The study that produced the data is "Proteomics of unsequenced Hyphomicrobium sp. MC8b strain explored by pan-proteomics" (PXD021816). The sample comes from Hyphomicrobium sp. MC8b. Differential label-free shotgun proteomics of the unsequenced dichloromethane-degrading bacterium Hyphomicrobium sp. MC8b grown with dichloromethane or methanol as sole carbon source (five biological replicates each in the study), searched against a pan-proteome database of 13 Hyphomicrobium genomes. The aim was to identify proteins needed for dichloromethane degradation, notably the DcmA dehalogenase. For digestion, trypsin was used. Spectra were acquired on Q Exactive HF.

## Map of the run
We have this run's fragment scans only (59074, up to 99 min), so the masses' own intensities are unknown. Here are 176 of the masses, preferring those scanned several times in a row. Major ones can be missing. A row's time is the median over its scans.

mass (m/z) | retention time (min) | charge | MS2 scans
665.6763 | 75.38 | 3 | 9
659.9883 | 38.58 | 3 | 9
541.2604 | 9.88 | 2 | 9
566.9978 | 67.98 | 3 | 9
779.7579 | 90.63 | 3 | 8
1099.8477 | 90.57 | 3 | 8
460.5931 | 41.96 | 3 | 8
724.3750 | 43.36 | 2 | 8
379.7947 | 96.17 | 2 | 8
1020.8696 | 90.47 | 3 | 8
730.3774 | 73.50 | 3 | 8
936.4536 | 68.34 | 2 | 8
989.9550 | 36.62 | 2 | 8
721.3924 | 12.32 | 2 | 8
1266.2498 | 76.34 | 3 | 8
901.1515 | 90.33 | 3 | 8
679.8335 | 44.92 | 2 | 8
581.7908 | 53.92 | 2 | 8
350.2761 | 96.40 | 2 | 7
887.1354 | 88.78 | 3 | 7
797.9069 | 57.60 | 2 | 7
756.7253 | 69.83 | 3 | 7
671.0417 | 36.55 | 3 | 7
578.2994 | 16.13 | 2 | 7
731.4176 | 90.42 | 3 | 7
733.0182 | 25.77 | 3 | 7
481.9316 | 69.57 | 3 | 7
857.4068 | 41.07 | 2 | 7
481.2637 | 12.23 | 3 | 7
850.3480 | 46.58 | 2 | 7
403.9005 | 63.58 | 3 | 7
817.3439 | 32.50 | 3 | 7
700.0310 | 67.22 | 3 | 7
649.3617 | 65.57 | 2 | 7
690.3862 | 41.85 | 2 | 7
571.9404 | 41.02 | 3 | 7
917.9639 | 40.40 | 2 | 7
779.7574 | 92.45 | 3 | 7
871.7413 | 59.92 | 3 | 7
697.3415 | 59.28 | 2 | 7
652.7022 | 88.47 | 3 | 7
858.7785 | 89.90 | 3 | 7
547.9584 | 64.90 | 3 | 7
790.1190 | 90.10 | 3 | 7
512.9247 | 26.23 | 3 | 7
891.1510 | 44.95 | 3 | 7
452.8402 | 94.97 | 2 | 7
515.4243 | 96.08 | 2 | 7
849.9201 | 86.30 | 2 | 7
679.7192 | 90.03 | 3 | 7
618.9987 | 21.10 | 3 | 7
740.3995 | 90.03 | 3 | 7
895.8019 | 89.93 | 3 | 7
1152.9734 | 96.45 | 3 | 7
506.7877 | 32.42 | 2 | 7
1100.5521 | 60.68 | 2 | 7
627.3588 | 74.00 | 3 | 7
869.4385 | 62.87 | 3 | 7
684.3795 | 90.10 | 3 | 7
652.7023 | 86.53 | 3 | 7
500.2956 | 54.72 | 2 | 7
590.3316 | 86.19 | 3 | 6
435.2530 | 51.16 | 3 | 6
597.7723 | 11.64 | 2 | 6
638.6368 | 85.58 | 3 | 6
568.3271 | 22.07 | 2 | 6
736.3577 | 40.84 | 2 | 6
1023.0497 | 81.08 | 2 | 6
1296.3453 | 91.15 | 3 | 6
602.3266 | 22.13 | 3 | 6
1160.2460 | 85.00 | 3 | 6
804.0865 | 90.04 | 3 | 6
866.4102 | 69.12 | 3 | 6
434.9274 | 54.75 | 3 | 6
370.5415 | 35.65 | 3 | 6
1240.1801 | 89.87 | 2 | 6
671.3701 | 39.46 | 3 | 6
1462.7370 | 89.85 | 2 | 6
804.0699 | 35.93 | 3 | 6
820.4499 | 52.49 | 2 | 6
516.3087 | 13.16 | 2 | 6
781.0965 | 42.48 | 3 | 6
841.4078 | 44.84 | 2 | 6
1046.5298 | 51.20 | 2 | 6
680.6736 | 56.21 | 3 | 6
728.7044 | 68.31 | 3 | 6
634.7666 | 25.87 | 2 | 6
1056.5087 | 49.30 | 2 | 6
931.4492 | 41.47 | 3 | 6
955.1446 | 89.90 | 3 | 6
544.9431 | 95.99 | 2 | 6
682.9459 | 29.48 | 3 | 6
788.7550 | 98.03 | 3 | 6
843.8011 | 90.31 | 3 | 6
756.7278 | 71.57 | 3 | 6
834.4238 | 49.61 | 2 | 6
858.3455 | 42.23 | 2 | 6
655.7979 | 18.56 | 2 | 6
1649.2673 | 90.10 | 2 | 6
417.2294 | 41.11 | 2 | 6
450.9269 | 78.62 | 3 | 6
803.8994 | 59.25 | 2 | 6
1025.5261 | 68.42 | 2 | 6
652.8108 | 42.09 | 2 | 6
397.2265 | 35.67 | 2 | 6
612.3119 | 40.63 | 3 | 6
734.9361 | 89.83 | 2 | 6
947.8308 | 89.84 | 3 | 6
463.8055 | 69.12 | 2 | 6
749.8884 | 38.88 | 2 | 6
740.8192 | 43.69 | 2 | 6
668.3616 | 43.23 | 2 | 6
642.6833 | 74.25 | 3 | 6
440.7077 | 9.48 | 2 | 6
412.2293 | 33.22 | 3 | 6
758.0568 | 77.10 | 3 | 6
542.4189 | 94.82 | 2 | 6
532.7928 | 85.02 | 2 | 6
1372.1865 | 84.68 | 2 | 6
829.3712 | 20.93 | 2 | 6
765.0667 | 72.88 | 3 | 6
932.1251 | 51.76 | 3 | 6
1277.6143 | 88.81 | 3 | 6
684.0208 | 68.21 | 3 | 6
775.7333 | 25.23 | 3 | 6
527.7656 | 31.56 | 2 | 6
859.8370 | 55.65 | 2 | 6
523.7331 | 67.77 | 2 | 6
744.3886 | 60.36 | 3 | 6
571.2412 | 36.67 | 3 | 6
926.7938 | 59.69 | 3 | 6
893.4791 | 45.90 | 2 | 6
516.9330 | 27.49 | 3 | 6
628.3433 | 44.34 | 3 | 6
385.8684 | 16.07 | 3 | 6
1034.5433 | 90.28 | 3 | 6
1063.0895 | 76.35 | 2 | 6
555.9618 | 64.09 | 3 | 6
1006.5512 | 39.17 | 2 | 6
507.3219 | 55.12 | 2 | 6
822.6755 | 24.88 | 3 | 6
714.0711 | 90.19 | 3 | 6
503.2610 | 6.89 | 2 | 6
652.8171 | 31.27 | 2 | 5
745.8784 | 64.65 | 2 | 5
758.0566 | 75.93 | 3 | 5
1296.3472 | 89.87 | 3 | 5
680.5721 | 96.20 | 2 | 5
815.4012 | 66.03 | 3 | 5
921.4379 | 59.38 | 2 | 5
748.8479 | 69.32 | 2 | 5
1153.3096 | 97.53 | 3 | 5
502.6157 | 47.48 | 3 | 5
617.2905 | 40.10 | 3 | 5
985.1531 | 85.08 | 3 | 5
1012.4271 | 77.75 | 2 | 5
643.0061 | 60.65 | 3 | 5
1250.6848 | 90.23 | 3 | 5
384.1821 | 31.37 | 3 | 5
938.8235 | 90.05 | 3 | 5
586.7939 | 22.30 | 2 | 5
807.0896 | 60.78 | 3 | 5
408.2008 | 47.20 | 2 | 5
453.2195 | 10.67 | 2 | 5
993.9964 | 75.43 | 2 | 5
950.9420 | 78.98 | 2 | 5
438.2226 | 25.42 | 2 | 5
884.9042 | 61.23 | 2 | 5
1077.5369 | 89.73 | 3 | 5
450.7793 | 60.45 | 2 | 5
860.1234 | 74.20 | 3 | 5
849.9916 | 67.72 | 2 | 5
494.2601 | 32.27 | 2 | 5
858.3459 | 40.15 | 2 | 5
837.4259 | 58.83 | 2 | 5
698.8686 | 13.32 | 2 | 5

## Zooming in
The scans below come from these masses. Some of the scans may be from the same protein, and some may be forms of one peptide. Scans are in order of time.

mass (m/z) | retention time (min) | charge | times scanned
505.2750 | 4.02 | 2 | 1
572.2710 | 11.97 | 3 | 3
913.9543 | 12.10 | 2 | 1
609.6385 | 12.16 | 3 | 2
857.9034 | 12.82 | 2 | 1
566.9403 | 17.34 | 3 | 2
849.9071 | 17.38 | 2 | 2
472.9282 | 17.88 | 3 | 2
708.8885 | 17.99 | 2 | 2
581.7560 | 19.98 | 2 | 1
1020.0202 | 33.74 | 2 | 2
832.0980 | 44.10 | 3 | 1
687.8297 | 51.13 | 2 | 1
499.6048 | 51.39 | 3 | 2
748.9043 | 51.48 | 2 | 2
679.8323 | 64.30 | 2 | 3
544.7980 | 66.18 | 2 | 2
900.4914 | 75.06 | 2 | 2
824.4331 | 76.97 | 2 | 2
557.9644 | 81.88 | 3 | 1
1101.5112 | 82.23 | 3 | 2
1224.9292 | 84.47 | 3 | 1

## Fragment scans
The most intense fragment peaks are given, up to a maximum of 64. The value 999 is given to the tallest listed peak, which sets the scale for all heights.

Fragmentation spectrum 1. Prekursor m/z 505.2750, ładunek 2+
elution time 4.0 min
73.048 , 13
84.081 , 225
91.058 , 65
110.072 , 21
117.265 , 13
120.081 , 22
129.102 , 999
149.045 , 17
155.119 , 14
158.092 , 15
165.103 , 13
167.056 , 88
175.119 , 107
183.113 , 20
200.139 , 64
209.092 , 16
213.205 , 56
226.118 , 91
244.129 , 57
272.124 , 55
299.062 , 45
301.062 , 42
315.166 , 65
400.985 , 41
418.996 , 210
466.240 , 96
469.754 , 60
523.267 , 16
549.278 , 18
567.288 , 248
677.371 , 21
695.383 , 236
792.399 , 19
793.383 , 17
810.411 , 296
Peak labels: {"84.08": "imm K-NH3", "120.08": "imm F", "158.09": "y1-NH3", "175.12": "y1", "183.11": "b2-NH3", "200.14": "b2", "315.17": "b3", "466.24": "y4", "469.75": "y8^2", "549.28": "y5-H2O", "567.29": "y5", "677.37": "y6-H2O", "695.38": "y6", "792.40": "y7-H2O", "793.38": "y7-NH3", "810.41": "y7"}
Peptide: AKDKTSGFR (firm, 99%)
From: Citrate synthase (SAMN04488557_2030, A0A1I7NFV2, Hyphomicrobium facile)

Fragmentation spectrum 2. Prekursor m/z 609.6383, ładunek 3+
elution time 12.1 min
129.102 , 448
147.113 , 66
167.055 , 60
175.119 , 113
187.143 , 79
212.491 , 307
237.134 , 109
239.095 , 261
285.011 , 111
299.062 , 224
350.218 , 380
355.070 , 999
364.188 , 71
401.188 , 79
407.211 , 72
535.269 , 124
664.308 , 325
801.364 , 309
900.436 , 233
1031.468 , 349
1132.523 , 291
Peak labels: {"175.12": "y1", "401.19": "y6^2", "407.21": "y3", "535.27": "y4", "664.31": "y5", "801.36": "y6", "900.44": "y7", "1031.47": "y8", "1132.52": "y9"}
Peptide: KTITNHTMVHEQMTR (firm, 99%)
From: Citrate synthase (SAMN04488557_2030, A0A1I7NFV2, Hyphomicrobium facile)

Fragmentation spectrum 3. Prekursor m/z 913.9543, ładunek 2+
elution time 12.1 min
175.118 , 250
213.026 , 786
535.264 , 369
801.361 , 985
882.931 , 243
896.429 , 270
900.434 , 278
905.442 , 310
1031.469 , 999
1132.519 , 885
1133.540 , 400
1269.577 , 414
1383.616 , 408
The same neutral mass as scan 2, at another charge and at about the same time. Recurring here: that scan's y1, y4, y6, y7, y8 and y9.
Peak labels: {"175.12": "y1", "535.26": "y4", "801.36": "y6", "900.43": "y7", "905.44": "parent-NH3^2", "1031.47": "y8", "1132.52": "y9", "1269.58": "y10", "1383.62": "y11"}
Peptide: KTITNHTMVHEQMTR (firm, 99%)
From: Citrate synthase (SAMN04488557_2030, A0A1I7NFV2, Hyphomicrobium facile)

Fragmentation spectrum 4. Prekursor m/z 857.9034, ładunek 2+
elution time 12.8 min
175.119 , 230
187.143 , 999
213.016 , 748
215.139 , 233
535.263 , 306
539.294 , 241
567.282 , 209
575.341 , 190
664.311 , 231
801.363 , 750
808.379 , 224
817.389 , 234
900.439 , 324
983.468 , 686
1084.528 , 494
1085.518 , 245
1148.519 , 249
Against scan 2, the neutral mass is about 112.10 Da lighter. Shared peaks include that scan's y1, y4, y5, y6 and y7.
Peak labels: {"175.12": "y1", "187.14": "a2", "215.14": "b2", "535.26": "y4", "539.29": "a5", "567.28": "b5", "664.31": "y5", "801.36": "y6", "900.44": "y7", "983.47": "y8-CH4SO", "1148.52": "y9"}
Peptide: TITNHTM(+15.99)VHEQMTR (firm, 99%)
From: Citrate synthase (SAMN04488557_2030, A0A1I7NFV2, Hyphomicrobium facile)

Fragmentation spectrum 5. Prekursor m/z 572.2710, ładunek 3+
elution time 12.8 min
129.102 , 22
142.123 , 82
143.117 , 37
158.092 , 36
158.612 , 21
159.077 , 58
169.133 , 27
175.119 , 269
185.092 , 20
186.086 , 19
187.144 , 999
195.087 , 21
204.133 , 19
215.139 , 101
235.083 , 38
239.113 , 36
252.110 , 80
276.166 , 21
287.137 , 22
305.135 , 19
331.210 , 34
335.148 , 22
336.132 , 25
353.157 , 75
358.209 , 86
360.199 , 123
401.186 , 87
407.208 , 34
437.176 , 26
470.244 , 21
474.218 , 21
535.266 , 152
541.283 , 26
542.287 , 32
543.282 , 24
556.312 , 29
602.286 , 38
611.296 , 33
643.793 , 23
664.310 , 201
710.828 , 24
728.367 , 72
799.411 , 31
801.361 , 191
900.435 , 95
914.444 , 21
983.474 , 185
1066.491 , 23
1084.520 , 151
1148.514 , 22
Same neutral mass as scan 4, in a different charge state and at about the same time. The peaks in common include scan 4's b2, y1, y4, y5, y6, y7 and y9.
Peak labels: {"158.09": "y1-NH3", "175.12": "y1", "187.14": "a2", "215.14": "b2", "239.11": "internal HT", "252.11": "internal NH", "276.17": "y2", "335.15": "internal TNH-H2O", "353.16": "internal TNH", "401.19": "y6^2", "407.21": "y3", "535.27": "y4", "664.31": "y5", "801.36": "y6", "900.44": "y7", "914.44": "b8", "983.47": "y8-CH4SO", "1084.52": "y9-CH4SO", "1148.51": "y9"}
Peptide: TITNHTM(+15.99)VHEQMTR (firm, 99%)
From: Citrate synthase (SAMN04488557_2030, A0A1I7NFV2, Hyphomicrobium facile)

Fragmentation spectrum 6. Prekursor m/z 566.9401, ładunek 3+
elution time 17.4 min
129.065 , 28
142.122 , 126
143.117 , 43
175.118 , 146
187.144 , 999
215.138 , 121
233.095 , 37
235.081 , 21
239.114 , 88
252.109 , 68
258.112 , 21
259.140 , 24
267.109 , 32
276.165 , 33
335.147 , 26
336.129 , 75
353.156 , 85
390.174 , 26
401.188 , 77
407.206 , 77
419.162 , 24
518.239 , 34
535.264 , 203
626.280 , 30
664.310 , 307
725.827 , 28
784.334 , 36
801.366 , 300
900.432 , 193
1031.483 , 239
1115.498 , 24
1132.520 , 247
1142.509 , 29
Against scan 5, the neutral mass is about 15.99 Da lighter. Recurring here: scan 5's y1, y2, y3, y4, y5, y6, y6^2 and y7. Moved by the same mass: scan 5's y9 to 1132.52.
Peak labels: {"175.12": "y1", "187.14": "a2", "215.14": "b2", "233.10": "internal TM", "239.11": "internal HT", "252.11": "internal NH", "259.14": "y2-NH3", "267.11": "internal HE", "276.17": "y2", "335.15": "internal TNH-H2O", "353.16": "internal TNH", "401.19": "y6^2", "407.21": "y3", "518.24": "y4-NH3", "535.26": "y4", "664.31": "y5", "784.33": "y6-NH3", "801.37": "y6", "900.43": "y7", "1115.50": "y9-NH3", "1132.52": "y9"}
Peptide: TITNHTMVHEQMTR (firm, 99%)
From: Citrate synthase (SAMN04488557_2030, A0A1I7NFV2, Hyphomicrobium facile)

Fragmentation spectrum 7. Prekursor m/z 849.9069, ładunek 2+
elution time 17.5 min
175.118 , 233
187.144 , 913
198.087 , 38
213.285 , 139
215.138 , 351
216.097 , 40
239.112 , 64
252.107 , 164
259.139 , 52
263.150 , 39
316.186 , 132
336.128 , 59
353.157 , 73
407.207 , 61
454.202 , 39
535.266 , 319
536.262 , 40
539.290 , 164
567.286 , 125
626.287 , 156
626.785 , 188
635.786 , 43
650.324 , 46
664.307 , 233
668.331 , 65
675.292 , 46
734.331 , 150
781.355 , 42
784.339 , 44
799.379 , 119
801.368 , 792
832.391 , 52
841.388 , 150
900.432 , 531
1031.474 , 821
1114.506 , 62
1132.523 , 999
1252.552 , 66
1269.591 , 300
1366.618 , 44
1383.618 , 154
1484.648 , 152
The same neutral mass as scan 6, at another charge and at about the same time. Shared peaks include that scan's b2, y1, y3, y4, y5, y6, y7 and y9.
Peak labels: {"175.12": "y1", "187.14": "a2", "198.09": "internal TN-H2O", "215.14": "b2", "216.10": "internal TN", "239.11": "internal HT", "252.11": "internal NH", "259.14": "y2-NH3", "316.19": "b3", "353.16": "internal TNH", "407.21": "y3", "454.20": "internal TNHT", "535.27": "y4", "539.29": "a5", "567.29": "b5", "626.29": "y10-H2O^2", "626.79": "y10-NH3^2", "650.32": "b6-H2O", "664.31": "y5", "668.33": "b6", "734.33": "y12-NH3^2", "784.34": "y6-NH3", "799.38": "b7", "801.37": "y6", "841.39": "parent-NH3^2", "900.43": "y7", "1031.47": "y8", "1114.51": "y9-H2O", "1132.52": "y9", "1252.55": "y10-NH3", "1269.59": "y10", "1383.62": "y11"}
Peptide: TITNHTMVHEQMTR (firm, 99%)
From: Citrate synthase (SAMN04488557_2030, A0A1I7NFV2, Hyphomicrobium facile)

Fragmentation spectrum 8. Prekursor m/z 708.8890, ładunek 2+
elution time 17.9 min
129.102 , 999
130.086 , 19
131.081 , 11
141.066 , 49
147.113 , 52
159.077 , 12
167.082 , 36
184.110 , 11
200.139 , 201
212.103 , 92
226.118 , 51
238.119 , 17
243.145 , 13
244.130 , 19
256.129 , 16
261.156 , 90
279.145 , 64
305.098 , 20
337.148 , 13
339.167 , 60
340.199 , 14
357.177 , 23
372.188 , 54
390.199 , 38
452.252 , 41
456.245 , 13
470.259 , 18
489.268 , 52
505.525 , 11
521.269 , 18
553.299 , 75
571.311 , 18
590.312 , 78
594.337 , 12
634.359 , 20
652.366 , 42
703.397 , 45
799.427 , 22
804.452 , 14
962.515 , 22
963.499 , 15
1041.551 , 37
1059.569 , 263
Peak labels: no ion series assigned
Peptide: not identified

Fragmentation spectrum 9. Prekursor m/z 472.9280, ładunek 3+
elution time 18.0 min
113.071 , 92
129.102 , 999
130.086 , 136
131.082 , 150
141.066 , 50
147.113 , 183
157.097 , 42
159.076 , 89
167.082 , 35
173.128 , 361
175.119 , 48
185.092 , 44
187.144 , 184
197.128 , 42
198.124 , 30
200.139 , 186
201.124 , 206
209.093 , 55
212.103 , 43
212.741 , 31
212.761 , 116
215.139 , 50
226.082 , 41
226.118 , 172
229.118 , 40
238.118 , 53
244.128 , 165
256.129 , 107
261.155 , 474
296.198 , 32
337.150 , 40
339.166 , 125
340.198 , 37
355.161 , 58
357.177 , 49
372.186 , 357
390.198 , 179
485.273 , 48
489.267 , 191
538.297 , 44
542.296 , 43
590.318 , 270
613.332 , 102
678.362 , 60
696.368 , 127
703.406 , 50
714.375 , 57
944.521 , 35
Peak labels: no ion series assigned
Peptide: unknown

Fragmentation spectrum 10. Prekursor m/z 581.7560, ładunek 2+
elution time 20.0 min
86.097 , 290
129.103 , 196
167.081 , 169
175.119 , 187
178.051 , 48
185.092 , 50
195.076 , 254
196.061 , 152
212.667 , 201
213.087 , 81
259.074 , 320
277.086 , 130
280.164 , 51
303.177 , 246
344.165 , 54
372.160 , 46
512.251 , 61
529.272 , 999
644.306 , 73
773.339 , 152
Peak labels: {"86.10": "imm L/I", "175.12": "y1", "213.09": "b2-CH4SO", "259.07": "b2-H2O", "277.09": "b2", "303.18": "y2", "372.16": "b3-H2O", "512.25": "y4-NH3", "529.27": "y4", "644.31": "y5", "773.34": "y6"}
Peptide: EM(+15.99)IEDPEQR (firm, 99%)
From: Citrate synthase (SAMN04488557_2030, A0A1I7NFV2, Hyphomicrobium facile)

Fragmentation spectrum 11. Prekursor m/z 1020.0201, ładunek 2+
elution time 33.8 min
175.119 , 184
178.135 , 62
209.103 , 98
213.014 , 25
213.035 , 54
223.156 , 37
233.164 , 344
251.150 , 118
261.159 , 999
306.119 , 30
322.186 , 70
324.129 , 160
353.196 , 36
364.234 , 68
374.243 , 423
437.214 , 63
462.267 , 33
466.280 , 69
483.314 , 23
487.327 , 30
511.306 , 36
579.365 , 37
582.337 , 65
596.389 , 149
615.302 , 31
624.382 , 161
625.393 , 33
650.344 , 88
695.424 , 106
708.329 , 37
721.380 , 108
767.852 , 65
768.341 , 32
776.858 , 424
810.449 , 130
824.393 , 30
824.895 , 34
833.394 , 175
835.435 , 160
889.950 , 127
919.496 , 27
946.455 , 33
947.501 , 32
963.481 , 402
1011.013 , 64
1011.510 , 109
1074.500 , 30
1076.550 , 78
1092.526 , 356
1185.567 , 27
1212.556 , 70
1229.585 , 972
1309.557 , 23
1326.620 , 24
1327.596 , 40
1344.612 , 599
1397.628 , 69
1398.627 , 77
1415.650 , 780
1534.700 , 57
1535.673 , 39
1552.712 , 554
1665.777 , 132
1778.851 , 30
Peak labels: {"175.12": "y1", "209.10": "internal HA", "223.16": "internal LH-CO", "233.16": "a2", "251.15": "internal LH", "261.16": "b2", "322.19": "internal LHA", "324.13": "internal HAD", "364.23": "internal ILH", "374.24": "b3", "437.21": "internal LHAD", "462.27": "y4", "487.33": "b4", "596.39": "a5", "615.30": "y11^2", "624.38": "b5", "650.34": "y6", "695.42": "b6", "708.33": "y13^2", "721.38": "y7", "767.85": "y14-H2O^2", "768.34": "y14-NH3^2", "776.86": "y14^2", "810.45": "b7", "824.39": "b15-NH3^2", "824.90": "y15-NH3^2", "833.39": "y15^2", "835.44": "y8", "889.95": "y16^2", "946.46": "y9-NH3", "947.50": "b8", "963.48": "y9", "1011.01": "parent-H2O^2", "1011.51": "parent-NH3^2", "1076.55": "b9", "1092.53": "y10", "1212.56": "y11-NH3", "1229.59": "y11", "1327.60": "y12-NH3", "1344.61": "y12", "1397.63": "y13-H2O", "1398.63": "y13-NH3", "1415.65": "y13", "1534.70": "y14-H2O", "1535.67": "y14-NH3", "1552.71": "y14", "1665.78": "y15"}
Peptide: IFILHADHEQNASTSTVR (firm, 99%)
From: Citrate synthase (SAMN04488557_2030, A0A1I7NFV2, Hyphomicrobium facile)

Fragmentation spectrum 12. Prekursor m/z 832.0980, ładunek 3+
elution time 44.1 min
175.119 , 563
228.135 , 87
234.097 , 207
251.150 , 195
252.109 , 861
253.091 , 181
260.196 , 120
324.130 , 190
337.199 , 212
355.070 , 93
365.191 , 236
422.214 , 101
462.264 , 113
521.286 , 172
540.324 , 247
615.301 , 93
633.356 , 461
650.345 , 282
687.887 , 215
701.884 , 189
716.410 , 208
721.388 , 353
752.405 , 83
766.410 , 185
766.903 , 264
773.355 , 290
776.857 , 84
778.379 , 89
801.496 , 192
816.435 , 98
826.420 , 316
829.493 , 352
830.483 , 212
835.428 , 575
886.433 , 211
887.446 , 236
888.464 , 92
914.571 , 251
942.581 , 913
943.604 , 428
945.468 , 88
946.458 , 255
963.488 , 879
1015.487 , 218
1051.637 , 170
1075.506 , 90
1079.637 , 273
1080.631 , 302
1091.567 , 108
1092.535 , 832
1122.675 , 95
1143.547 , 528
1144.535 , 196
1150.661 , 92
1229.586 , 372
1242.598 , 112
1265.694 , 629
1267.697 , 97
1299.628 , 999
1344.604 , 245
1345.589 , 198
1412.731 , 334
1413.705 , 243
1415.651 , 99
Compared with scan 11, the neutral mass is about 455.25 Da heavier. Recurring here: scan 11's y8, y9, y10, y11, y11^2, y12, y13 and y14^2. Moved by the same mass: scan 11's b2 to 716.41 (b6 here), b3 to 829.49 (b7 here), b4 to 942.58 (b8 here), b5 to 1079.64 (b9 here), b6 to 1150.66 (b10 here).
Peak labels: {"175.12": "y1", "251.15": "internal LH", "324.13": "internal HAD", "462.26": "y4", "540.32": "b9^2", "615.30": "y11^2", "633.36": "b11^2", "650.35": "y6", "701.88": "b12^2", "716.41": "b6", "721.39": "y7", "766.41": "b13^2", "776.86": "y14^2", "801.50": "a7", "826.42": "parent-NH3^3", "829.49": "b7", "835.43": "y8", "887.45": "b15^2", "942.58": "b8", "945.47": "y9-H2O", "946.46": "y9-NH3", "963.49": "y9", "1051.64": "a9", "1075.51": "y10-NH3", "1079.64": "b9", "1080.63": "b9 13C", "1092.54": "y10", "1122.68": "a10", "1150.66": "b10", "1229.59": "y11", "1265.69": "b11", "1344.60": "y12", "1415.65": "y13"}
Peptide: ALDRIFILHADHEQNASTSTVR (firm, 99%)
From: Citrate synthase (SAMN04488557_2030, A0A1I7NFV2, Hyphomicrobium facile)

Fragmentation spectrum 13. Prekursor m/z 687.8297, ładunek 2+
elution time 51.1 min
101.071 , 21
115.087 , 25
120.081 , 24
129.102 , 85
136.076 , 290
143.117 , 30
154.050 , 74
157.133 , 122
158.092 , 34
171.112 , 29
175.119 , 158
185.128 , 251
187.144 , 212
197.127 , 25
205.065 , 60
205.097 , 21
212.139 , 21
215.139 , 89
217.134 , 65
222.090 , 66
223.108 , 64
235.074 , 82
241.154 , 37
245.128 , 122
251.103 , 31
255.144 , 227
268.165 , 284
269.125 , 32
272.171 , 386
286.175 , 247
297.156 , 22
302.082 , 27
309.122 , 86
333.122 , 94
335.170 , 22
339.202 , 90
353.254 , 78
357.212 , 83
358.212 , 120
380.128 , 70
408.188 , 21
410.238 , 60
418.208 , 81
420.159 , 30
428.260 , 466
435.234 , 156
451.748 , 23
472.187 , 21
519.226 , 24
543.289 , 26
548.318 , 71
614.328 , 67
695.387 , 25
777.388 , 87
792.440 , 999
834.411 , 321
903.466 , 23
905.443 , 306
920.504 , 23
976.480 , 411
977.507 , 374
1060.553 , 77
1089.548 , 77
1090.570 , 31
Peak labels: {"101.07": "imm Q", "120.08": "imm F", "136.08": "imm Y", "158.09": "y1-NH3", "175.12": "y1", "223.11": "a2", "251.10": "b2", "255.14": "y2-NH3", "272.17": "y2", "333.12": "internal M(+15.99)GQ", "358.21": "internal PFI", "380.13": "b3-H2O", "418.21": "y3-NH3", "435.23": "y3", "548.32": "y4", "695.39": "y5", "792.44": "y6", "903.47": "y7-NH3", "920.50": "y7", "977.51": "y8", "1060.55": "y9-CH4SO"}
Peptide: YSM(+15.99)GQPFIYPR (firm, 99%)
From: Citrate synthase (SAMN04488557_2030, A0A1I7NFV2, Hyphomicrobium facile)

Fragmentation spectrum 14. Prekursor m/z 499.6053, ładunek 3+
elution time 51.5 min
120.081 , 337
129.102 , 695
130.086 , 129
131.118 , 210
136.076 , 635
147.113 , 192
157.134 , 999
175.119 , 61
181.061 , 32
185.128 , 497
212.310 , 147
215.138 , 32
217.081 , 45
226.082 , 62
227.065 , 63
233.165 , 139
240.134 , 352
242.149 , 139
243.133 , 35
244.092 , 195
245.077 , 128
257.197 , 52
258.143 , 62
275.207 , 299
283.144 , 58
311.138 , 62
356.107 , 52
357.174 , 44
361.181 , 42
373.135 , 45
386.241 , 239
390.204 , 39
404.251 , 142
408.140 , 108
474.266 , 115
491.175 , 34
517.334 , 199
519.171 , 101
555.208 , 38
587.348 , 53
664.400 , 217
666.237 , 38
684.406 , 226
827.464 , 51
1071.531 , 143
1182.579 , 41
Peak labels: {"120.08": "imm F", "129.10": "y1-H2O", "130.09": "y1-NH3", "136.08": "imm Y", "147.11": "y1", "157.13": "a2", "185.13": "b2", "215.14": "internal IE-CO", "217.08": "internal DE-CO", "227.07": "internal DE-H2O", "240.13": "internal EK-H2O", "242.15": "internal LQ", "243.13": "internal IE", "244.09": "internal QD", "245.08": "internal DE", "257.20": "y2-H2O", "258.14": "internal EK", "275.21": "y2", "283.14": "internal YF-CO", "311.14": "internal YF", "357.17": "internal LQD", "373.14": "internal QDE", "386.24": "y3-H2O", "390.20": "internal FIE", "404.25": "y3", "408.14": "internal DEY", "517.33": "y4", "555.21": "internal DEYF", "664.40": "y5", "827.46": "y6", "1071.53": "y8"}
Peptide: IALQDEYFIEKK (firm, 99%)
From: Citrate synthase (SAMN04488557_2030, A0A1I7NFV2, Hyphomicrobium facile)

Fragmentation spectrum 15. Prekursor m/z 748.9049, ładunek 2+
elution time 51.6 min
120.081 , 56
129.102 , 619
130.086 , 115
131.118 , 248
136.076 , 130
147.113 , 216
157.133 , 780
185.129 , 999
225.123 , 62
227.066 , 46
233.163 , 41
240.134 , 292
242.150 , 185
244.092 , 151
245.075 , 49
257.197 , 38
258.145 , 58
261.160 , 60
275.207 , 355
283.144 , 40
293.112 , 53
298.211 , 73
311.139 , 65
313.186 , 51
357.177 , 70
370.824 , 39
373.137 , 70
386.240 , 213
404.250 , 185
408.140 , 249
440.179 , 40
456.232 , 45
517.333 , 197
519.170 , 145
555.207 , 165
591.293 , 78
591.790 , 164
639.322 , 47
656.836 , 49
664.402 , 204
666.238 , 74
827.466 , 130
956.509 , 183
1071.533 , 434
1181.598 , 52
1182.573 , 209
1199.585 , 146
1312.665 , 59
Same neutral mass as scan 14, at another charge and at about the same time. The peaks in common include scan 14's b2, y1, y2, y3, y4, y5, y6 and y8.
Peak labels: {"120.08": "imm F", "129.10": "y1-H2O", "130.09": "y1-NH3", "136.08": "imm Y", "147.11": "y1", "157.13": "a2", "185.13": "b2", "227.07": "internal DE-H2O", "233.16": "internal FI-CO", "240.13": "internal EK-H2O", "242.15": "internal LQ", "244.09": "internal QD", "245.08": "internal DE", "257.20": "y2-H2O", "258.15": "internal EK", "261.16": "internal FI", "275.21": "y2", "283.14": "internal YF-CO", "293.11": "internal EY", "298.21": "b3", "311.14": "internal YF", "313.19": "internal ALQ", "357.18": "internal LQD", "373.14": "internal QDE", "386.24": "y3-H2O", "404.25": "y3", "408.14": "internal DEY", "440.18": "internal EYF", "517.33": "y4", "555.21": "internal DEYF", "591.29": "y9-H2O^2", "591.79": "y9-NH3^2", "656.84": "y10^2", "664.40": "y5", "827.47": "y6", "956.51": "y7", "1071.53": "y8", "1181.60": "y9-H2O", "1182.57": "y9-NH3", "1199.59": "y9", "1312.67": "y10"}
Peptide: IALQDEYFIEKK (firm, 99%)
From: Citrate synthase (SAMN04488557_2030, A0A1I7NFV2, Hyphomicrobium facile)

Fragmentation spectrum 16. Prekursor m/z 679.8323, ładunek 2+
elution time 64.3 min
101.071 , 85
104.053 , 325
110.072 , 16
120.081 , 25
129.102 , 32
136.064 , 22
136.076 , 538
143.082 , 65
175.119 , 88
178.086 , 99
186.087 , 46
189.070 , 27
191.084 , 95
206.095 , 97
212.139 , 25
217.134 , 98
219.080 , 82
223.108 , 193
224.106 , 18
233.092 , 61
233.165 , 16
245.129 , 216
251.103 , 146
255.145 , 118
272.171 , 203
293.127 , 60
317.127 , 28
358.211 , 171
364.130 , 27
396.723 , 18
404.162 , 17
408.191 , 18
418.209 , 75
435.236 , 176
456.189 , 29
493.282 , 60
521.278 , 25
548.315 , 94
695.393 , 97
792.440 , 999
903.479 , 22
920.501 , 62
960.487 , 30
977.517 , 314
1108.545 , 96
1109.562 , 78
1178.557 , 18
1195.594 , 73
Compared with scan 13, the neutral mass is about 15.99 Da lighter. The peaks in common include that scan's y1, y2, y3, y4, y5, y6, y7 and y8.
Peak labels: {"101.07": "imm Q", "104.05": "imm M", "120.08": "imm F", "136.08": "imm Y", "175.12": "y1", "186.09": "internal GQ", "189.07": "internal MG", "191.08": "internal SM-CO", "217.13": "internal PF-CO", "219.08": "internal SM", "223.11": "a2", "233.09": "b2-H2O", "245.13": "internal PF", "251.10": "b2", "255.15": "y2-NH3", "272.17": "y2", "317.13": "internal MGQ", "358.21": "internal PFI", "364.13": "b3-H2O", "396.72": "y6^2", "404.16": "internal SMGQ", "418.21": "y3-NH3", "435.24": "y3", "521.28": "internal PFIY", "548.32": "y4", "695.39": "y5", "792.44": "y6", "903.48": "y7-NH3", "920.50": "y7", "960.49": "y8-NH3", "977.52": "y8", "1108.55": "y9", "1178.56": "y10-NH3", "1195.59": "y10"}
Peptide: YSMGQPFIYPR (firm, 99%)
From: Citrate synthase (SAMN04488557_2030, A0A1I7NFV2, Hyphomicrobium facile)

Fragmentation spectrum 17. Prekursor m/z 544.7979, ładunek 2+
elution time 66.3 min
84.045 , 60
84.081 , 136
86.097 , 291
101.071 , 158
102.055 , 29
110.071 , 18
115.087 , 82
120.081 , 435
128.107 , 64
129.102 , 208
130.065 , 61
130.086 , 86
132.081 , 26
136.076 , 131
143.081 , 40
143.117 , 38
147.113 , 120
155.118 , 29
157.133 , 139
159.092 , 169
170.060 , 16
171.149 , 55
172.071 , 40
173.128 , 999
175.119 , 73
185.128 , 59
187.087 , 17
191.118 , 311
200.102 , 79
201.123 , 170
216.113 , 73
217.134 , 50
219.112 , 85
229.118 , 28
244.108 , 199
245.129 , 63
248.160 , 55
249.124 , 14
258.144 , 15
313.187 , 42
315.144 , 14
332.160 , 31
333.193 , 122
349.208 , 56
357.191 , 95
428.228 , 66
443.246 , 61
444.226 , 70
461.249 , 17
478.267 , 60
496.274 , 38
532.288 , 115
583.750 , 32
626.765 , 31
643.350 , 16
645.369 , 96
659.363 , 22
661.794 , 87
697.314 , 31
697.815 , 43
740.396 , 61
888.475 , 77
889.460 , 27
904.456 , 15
Peak labels: {"84.05": "imm Q-NH3", "84.08": "imm K-NH3", "86.10": "imm L/I", "101.07": "imm Q", "129.10": "y1-H2O", "130.09": "y1-NH3", "147.11": "y1", "159.09": "imm W", "173.13": "a2", "201.12": "b2", "258.14": "b3", "313.19": "internal IAQ", "333.19": "y2", "357.19": "internal GWI", "428.23": "internal GWIA", "444.23": "b4", "461.25": "y3", "532.29": "y4", "645.37": "y5", "888.48": "y7"}
Peptide: TVGWIAQWK (firm, 99%)
From: Citrate synthase (SAMN04488557_2030, A0A1I7NFV2, Hyphomicrobium facile)

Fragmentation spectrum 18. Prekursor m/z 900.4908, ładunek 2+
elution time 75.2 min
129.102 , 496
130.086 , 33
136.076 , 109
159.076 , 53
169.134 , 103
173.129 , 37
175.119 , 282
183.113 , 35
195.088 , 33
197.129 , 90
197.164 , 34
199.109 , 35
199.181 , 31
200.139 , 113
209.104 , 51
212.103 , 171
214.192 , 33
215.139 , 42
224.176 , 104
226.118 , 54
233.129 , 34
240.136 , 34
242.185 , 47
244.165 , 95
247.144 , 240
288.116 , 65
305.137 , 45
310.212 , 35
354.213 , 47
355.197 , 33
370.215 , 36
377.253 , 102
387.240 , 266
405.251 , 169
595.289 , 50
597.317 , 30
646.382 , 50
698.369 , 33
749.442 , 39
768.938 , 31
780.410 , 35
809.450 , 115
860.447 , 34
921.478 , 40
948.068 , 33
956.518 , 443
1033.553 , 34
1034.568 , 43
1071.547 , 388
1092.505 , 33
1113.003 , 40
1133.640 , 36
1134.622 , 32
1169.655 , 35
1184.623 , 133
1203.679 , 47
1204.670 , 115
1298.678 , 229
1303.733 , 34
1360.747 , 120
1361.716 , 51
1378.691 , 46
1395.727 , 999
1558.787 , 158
Peak labels: {"136.08": "imm Y", "175.12": "y1", "197.13": "internal IT-H2O", "212.10": "internal PN", "214.19": "a2", "215.14": "internal IT", "224.18": "b2-H2O", "242.19": "b2", "377.25": "a3", "387.24": "b3-H2O", "405.25": "b3", "646.38": "y6", "698.37": "y12^2", "809.45": "y7", "956.52": "y8", "1071.55": "y9", "1184.62": "y10", "1298.68": "y11", "1378.69": "y12-NH3", "1395.73": "y12", "1558.79": "y13"}
Peptide: KLYPNIDFYSGITLR (firm, 99%)
From: Citrate synthase (SAMN04488557_2030, A0A1I7NFV2, Hyphomicrobium facile)

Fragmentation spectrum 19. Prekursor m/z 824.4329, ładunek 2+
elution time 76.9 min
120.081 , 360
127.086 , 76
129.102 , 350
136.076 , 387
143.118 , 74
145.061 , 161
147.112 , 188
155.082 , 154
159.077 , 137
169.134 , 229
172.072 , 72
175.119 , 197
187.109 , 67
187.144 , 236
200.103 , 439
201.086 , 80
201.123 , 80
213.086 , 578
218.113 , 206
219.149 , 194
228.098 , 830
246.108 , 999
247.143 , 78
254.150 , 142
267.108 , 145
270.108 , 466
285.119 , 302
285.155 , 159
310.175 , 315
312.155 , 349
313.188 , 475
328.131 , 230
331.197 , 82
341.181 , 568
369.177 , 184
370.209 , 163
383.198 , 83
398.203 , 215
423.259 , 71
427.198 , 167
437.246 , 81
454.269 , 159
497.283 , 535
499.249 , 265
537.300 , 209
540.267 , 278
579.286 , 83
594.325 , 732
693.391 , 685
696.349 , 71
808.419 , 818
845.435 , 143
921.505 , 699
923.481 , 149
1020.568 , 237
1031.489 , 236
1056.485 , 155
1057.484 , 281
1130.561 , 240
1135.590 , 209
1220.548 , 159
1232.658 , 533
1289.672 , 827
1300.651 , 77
Peak labels: no ion series assigned
Peptide: no reliable match

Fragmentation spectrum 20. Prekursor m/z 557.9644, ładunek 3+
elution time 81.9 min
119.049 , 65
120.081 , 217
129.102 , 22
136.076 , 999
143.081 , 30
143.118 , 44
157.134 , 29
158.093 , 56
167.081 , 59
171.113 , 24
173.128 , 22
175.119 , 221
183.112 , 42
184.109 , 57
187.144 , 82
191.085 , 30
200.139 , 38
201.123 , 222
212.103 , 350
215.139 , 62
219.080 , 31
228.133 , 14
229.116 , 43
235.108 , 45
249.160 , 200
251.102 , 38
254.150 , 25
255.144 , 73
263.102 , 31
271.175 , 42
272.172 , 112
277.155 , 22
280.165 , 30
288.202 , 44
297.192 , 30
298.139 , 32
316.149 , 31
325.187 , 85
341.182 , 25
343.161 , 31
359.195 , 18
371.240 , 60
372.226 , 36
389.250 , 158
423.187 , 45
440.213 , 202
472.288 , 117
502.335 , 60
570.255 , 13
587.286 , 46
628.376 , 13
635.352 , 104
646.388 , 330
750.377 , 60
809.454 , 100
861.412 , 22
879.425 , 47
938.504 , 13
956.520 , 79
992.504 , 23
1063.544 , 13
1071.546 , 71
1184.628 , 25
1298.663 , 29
Relative to scan 18, this peptide measures about 128.10 Da lighter. Recurring here: scan 18's y1, y6, y7, y8, y9, y10 and y11. Shifted by that mass: scan 18's b3 to 277.16 (b2 here).
Peak labels: {"120.08": "imm F", "136.08": "imm Y", "143.12": "internal GI-CO", "158.09": "y1-NH3", "171.11": "internal GI", "175.12": "y1", "184.11": "internal PN-CO", "187.14": "internal IT-CO", "200.14": "internal NI-CO", "212.10": "internal PN", "215.14": "internal IT", "228.13": "internal NI", "235.11": "internal DF-CO", "249.16": "a2", "251.10": "internal YS", "263.10": "internal DF", "271.18": "y2-NH3", "277.16": "b2", "288.20": "y2", "325.19": "internal PNI", "343.16": "internal NID", "359.20": "internal SGIT", "371.24": "y3-H2O", "372.23": "y3-NH3", "389.25": "y3", "440.21": "internal PNID", "502.34": "y4", "587.29": "internal PNIDF", "628.38": "y6-H2O", "646.39": "y6", "809.45": "y7", "938.50": "y8-H2O", "956.52": "y8", "1071.55": "y9", "1184.63": "y10", "1298.66": "y11"}
Peptide: LYPNIDFYSGITLR (firm, 99%)
From: Citrate synthase (SAMN04488557_2030, A0A1I7NFV2, Hyphomicrobium facile)
Further peaks fit a co-eluting peptide: DLSMYALEDYTVPR (3+, m/z 558.27): b2 229.12, y2 272.17, b3 316.15, y4 472.29, y5 635.35, y6 750.38, y7 879.43, y8 992.50, y9 1063.54

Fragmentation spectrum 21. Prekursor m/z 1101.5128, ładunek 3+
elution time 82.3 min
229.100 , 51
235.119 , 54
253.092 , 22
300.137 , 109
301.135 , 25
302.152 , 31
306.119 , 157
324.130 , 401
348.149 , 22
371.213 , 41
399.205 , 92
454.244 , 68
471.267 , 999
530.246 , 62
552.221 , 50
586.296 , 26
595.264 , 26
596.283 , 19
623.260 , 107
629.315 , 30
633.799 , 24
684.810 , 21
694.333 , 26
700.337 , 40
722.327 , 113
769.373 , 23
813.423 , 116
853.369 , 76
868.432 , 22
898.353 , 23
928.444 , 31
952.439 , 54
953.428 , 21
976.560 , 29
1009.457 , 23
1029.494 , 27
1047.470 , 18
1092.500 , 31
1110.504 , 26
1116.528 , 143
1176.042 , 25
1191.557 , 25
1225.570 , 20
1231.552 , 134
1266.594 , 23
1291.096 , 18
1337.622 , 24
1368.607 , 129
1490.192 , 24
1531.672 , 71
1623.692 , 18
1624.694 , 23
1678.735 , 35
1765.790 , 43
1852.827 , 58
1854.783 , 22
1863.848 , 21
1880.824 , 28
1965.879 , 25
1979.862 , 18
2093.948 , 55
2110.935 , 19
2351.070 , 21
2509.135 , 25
Peak labels: {"229.10": "internal PM", "235.12": "internal HP", "253.09": "internal HD", "300.14": "internal PMA", "302.15": "internal MAV", "306.12": "b3-H2O", "324.13": "b3", "399.21": "internal PMAV", "454.24": "y4-NH3", "471.27": "y4", "530.25": "internal PMAVM", "552.22": "b5", "586.30": "y5", "595.26": "a6", "596.28": "b12-H2O^2", "623.26": "b6", "629.32": "internal PMAVMV", "633.80": "b13^2", "684.81": "y12^2", "694.33": "a7", "700.34": "y6", "722.33": "b7", "769.37": "b16^2", "813.42": "y7", "853.37": "b8", "928.44": "y8", "952.44": "b9", "1009.46": "b10", "1029.49": "y9", "1047.47": "y19^2", "1092.50": "b11-H2O", "1110.50": "b11", "1116.53": "y10", "1176.04": "y22^2", "1191.56": "b12-H2O", "1225.57": "y23^2", "1231.55": "y11", "1266.59": "b13", "1291.10": "y24^2", "1337.62": "b14", "1368.61": "y12", "1490.19": "y28^2", "1531.67": "y13", "1678.74": "y14", "1765.79": "y15", "1852.83": "y16", "1965.88": "y17", "2093.95": "y19", "2351.07": "y22"}
Peptide: DAHPMAVMVGTVGALSSFYHDSTDINDPAQR (firm, 99%)
From: Citrate synthase (SAMN04488557_2030, A0A1I7NFV2, Hyphomicrobium facile)

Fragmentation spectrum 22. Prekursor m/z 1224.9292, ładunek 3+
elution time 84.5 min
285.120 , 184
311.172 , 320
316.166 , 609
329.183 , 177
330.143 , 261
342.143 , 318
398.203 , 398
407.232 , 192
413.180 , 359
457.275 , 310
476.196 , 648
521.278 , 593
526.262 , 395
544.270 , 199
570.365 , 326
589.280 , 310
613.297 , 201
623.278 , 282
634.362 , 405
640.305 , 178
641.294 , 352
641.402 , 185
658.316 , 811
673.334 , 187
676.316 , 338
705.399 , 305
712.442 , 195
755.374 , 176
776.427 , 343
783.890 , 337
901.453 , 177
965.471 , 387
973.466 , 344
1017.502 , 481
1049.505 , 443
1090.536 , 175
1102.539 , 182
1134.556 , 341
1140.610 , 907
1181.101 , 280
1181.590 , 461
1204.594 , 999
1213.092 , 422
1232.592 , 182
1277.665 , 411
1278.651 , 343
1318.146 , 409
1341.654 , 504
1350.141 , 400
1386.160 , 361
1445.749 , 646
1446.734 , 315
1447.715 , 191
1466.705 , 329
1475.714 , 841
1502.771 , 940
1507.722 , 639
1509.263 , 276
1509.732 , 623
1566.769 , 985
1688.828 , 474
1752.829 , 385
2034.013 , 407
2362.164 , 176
Peak labels: {"311.17": "b4-H2O", "316.17": "internal PFA", "329.18": "b4", "330.14": "internal SGAN", "398.20": "b5-H2O", "407.23": "y3", "457.28": "y4-CH4SO", "476.20": "internal PFAC(+57.02)", "521.28": "y4", "526.26": "b7-H2O", "544.27": "b7", "570.37": "y5-CH4SO", "589.28": "internal PFAC(+57.02)I", "634.36": "y5", "640.31": "b8-H2O", "641.29": "b8-NH3", "641.40": "y6-CH4SO", "658.32": "b8", "676.32": "internal PFAC(+57.02)IS", "705.40": "y6", "755.37": "b9", "776.43": "y7", "783.89": "y16^2", "973.47": "b11", "1090.54": "y10", "1204.59": "y12", "1213.09": "y24^2", "1277.67": "y13-CH4SO", "1341.65": "y13", "1445.75": "y15-CH4SO", "1502.77": "y16-CH4SO", "1509.73": "y15", "1566.77": "y16", "1752.83": "y17"}
Peptide: LAGSSGANPFAC(+57.02)ISAGIAC(+57.02)LWGPAHGGANEAALNM(+15.99)LK at M+2 (good, 85%); else LAGSSGANPFAC(+57.02)IASGIAC(+57.02)LWGPAHGGANEAALNM(+15.99)LK at M+2 (speculative, 5%)
From: Citrate synthase (SAMN04488557_2030, A0A1I7NFV2, Hyphomicrobium facile)

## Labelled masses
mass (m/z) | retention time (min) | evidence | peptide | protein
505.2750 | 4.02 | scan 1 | AKDKTSGFR | Citrate synthase (A0A1I7NFV2)
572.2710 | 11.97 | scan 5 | TITNHTM(+15.99)VHEQMTR | Citrate synthase (A0A1I7NFV2)
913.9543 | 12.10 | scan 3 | KTITNHTMVHEQMTR | Citrate synthase (A0A1I7NFV2)
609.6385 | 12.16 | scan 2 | KTITNHTMVHEQMTR | Citrate synthase (A0A1I7NFV2)
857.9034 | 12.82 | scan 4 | TITNHTM(+15.99)VHEQMTR | Citrate synthase (A0A1I7NFV2)
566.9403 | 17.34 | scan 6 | TITNHTMVHEQMTR | Citrate synthase (A0A1I7NFV2)
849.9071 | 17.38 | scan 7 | TITNHTMVHEQMTR | Citrate synthase (A0A1I7NFV2)
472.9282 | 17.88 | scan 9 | no label | -
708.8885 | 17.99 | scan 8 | no label | -
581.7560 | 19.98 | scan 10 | EM(+15.99)IEDPEQR | Citrate synthase (A0A1I7NFV2)
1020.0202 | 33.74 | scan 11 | IFILHADHEQNASTSTVR | Citrate synthase (A0A1I7NFV2)
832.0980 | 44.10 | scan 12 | ALDRIFILHADHEQNASTSTVR | Citrate synthase (A0A1I7NFV2)
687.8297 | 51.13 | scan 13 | YSM(+15.99)GQPFIYPR | Citrate synthase (A0A1I7NFV2)
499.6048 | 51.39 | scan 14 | IALQDEYFIEKK | Citrate synthase (A0A1I7NFV2)
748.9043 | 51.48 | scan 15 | IALQDEYFIEKK | Citrate synthase (A0A1I7NFV2)
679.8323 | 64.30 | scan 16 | YSMGQPFIYPR | Citrate synthase (A0A1I7NFV2)
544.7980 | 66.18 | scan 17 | TVGWIAQWK | Citrate synthase (A0A1I7NFV2)
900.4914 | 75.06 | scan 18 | KLYPNIDFYSGITLR | Citrate synthase (A0A1I7NFV2)
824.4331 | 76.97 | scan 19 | no label | -
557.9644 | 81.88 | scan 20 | LYPNIDFYSGITLR | Citrate synthase (A0A1I7NFV2)
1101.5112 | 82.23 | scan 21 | DAHPMAVMVGTVGALSSFYHDSTDINDPAQR | Citrate synthase (A0A1I7NFV2)
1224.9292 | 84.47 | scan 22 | LAGSSGANPFAC(+57.02)ISAGIAC(+57.02)LWGPAHGGANEAALNM(+15.99)LK at M+2 | Citrate synthase (A0A1I7NFV2)

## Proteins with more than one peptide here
- Scans 1, 2, 3, 4, 5, 6, 7, 10, 11, 12, 13, 14, 15, 16, 17, 18, 20, 21 and 22: 13 peptides of Citrate synthase (SAMN04488557_2030, A0A1I7NFV2, Hyphomicrobium facile). These scans cover residues 116-130, 138-168, 189-199, 229-287, 302-310, 357-382 and 400-417 of its 436 residues.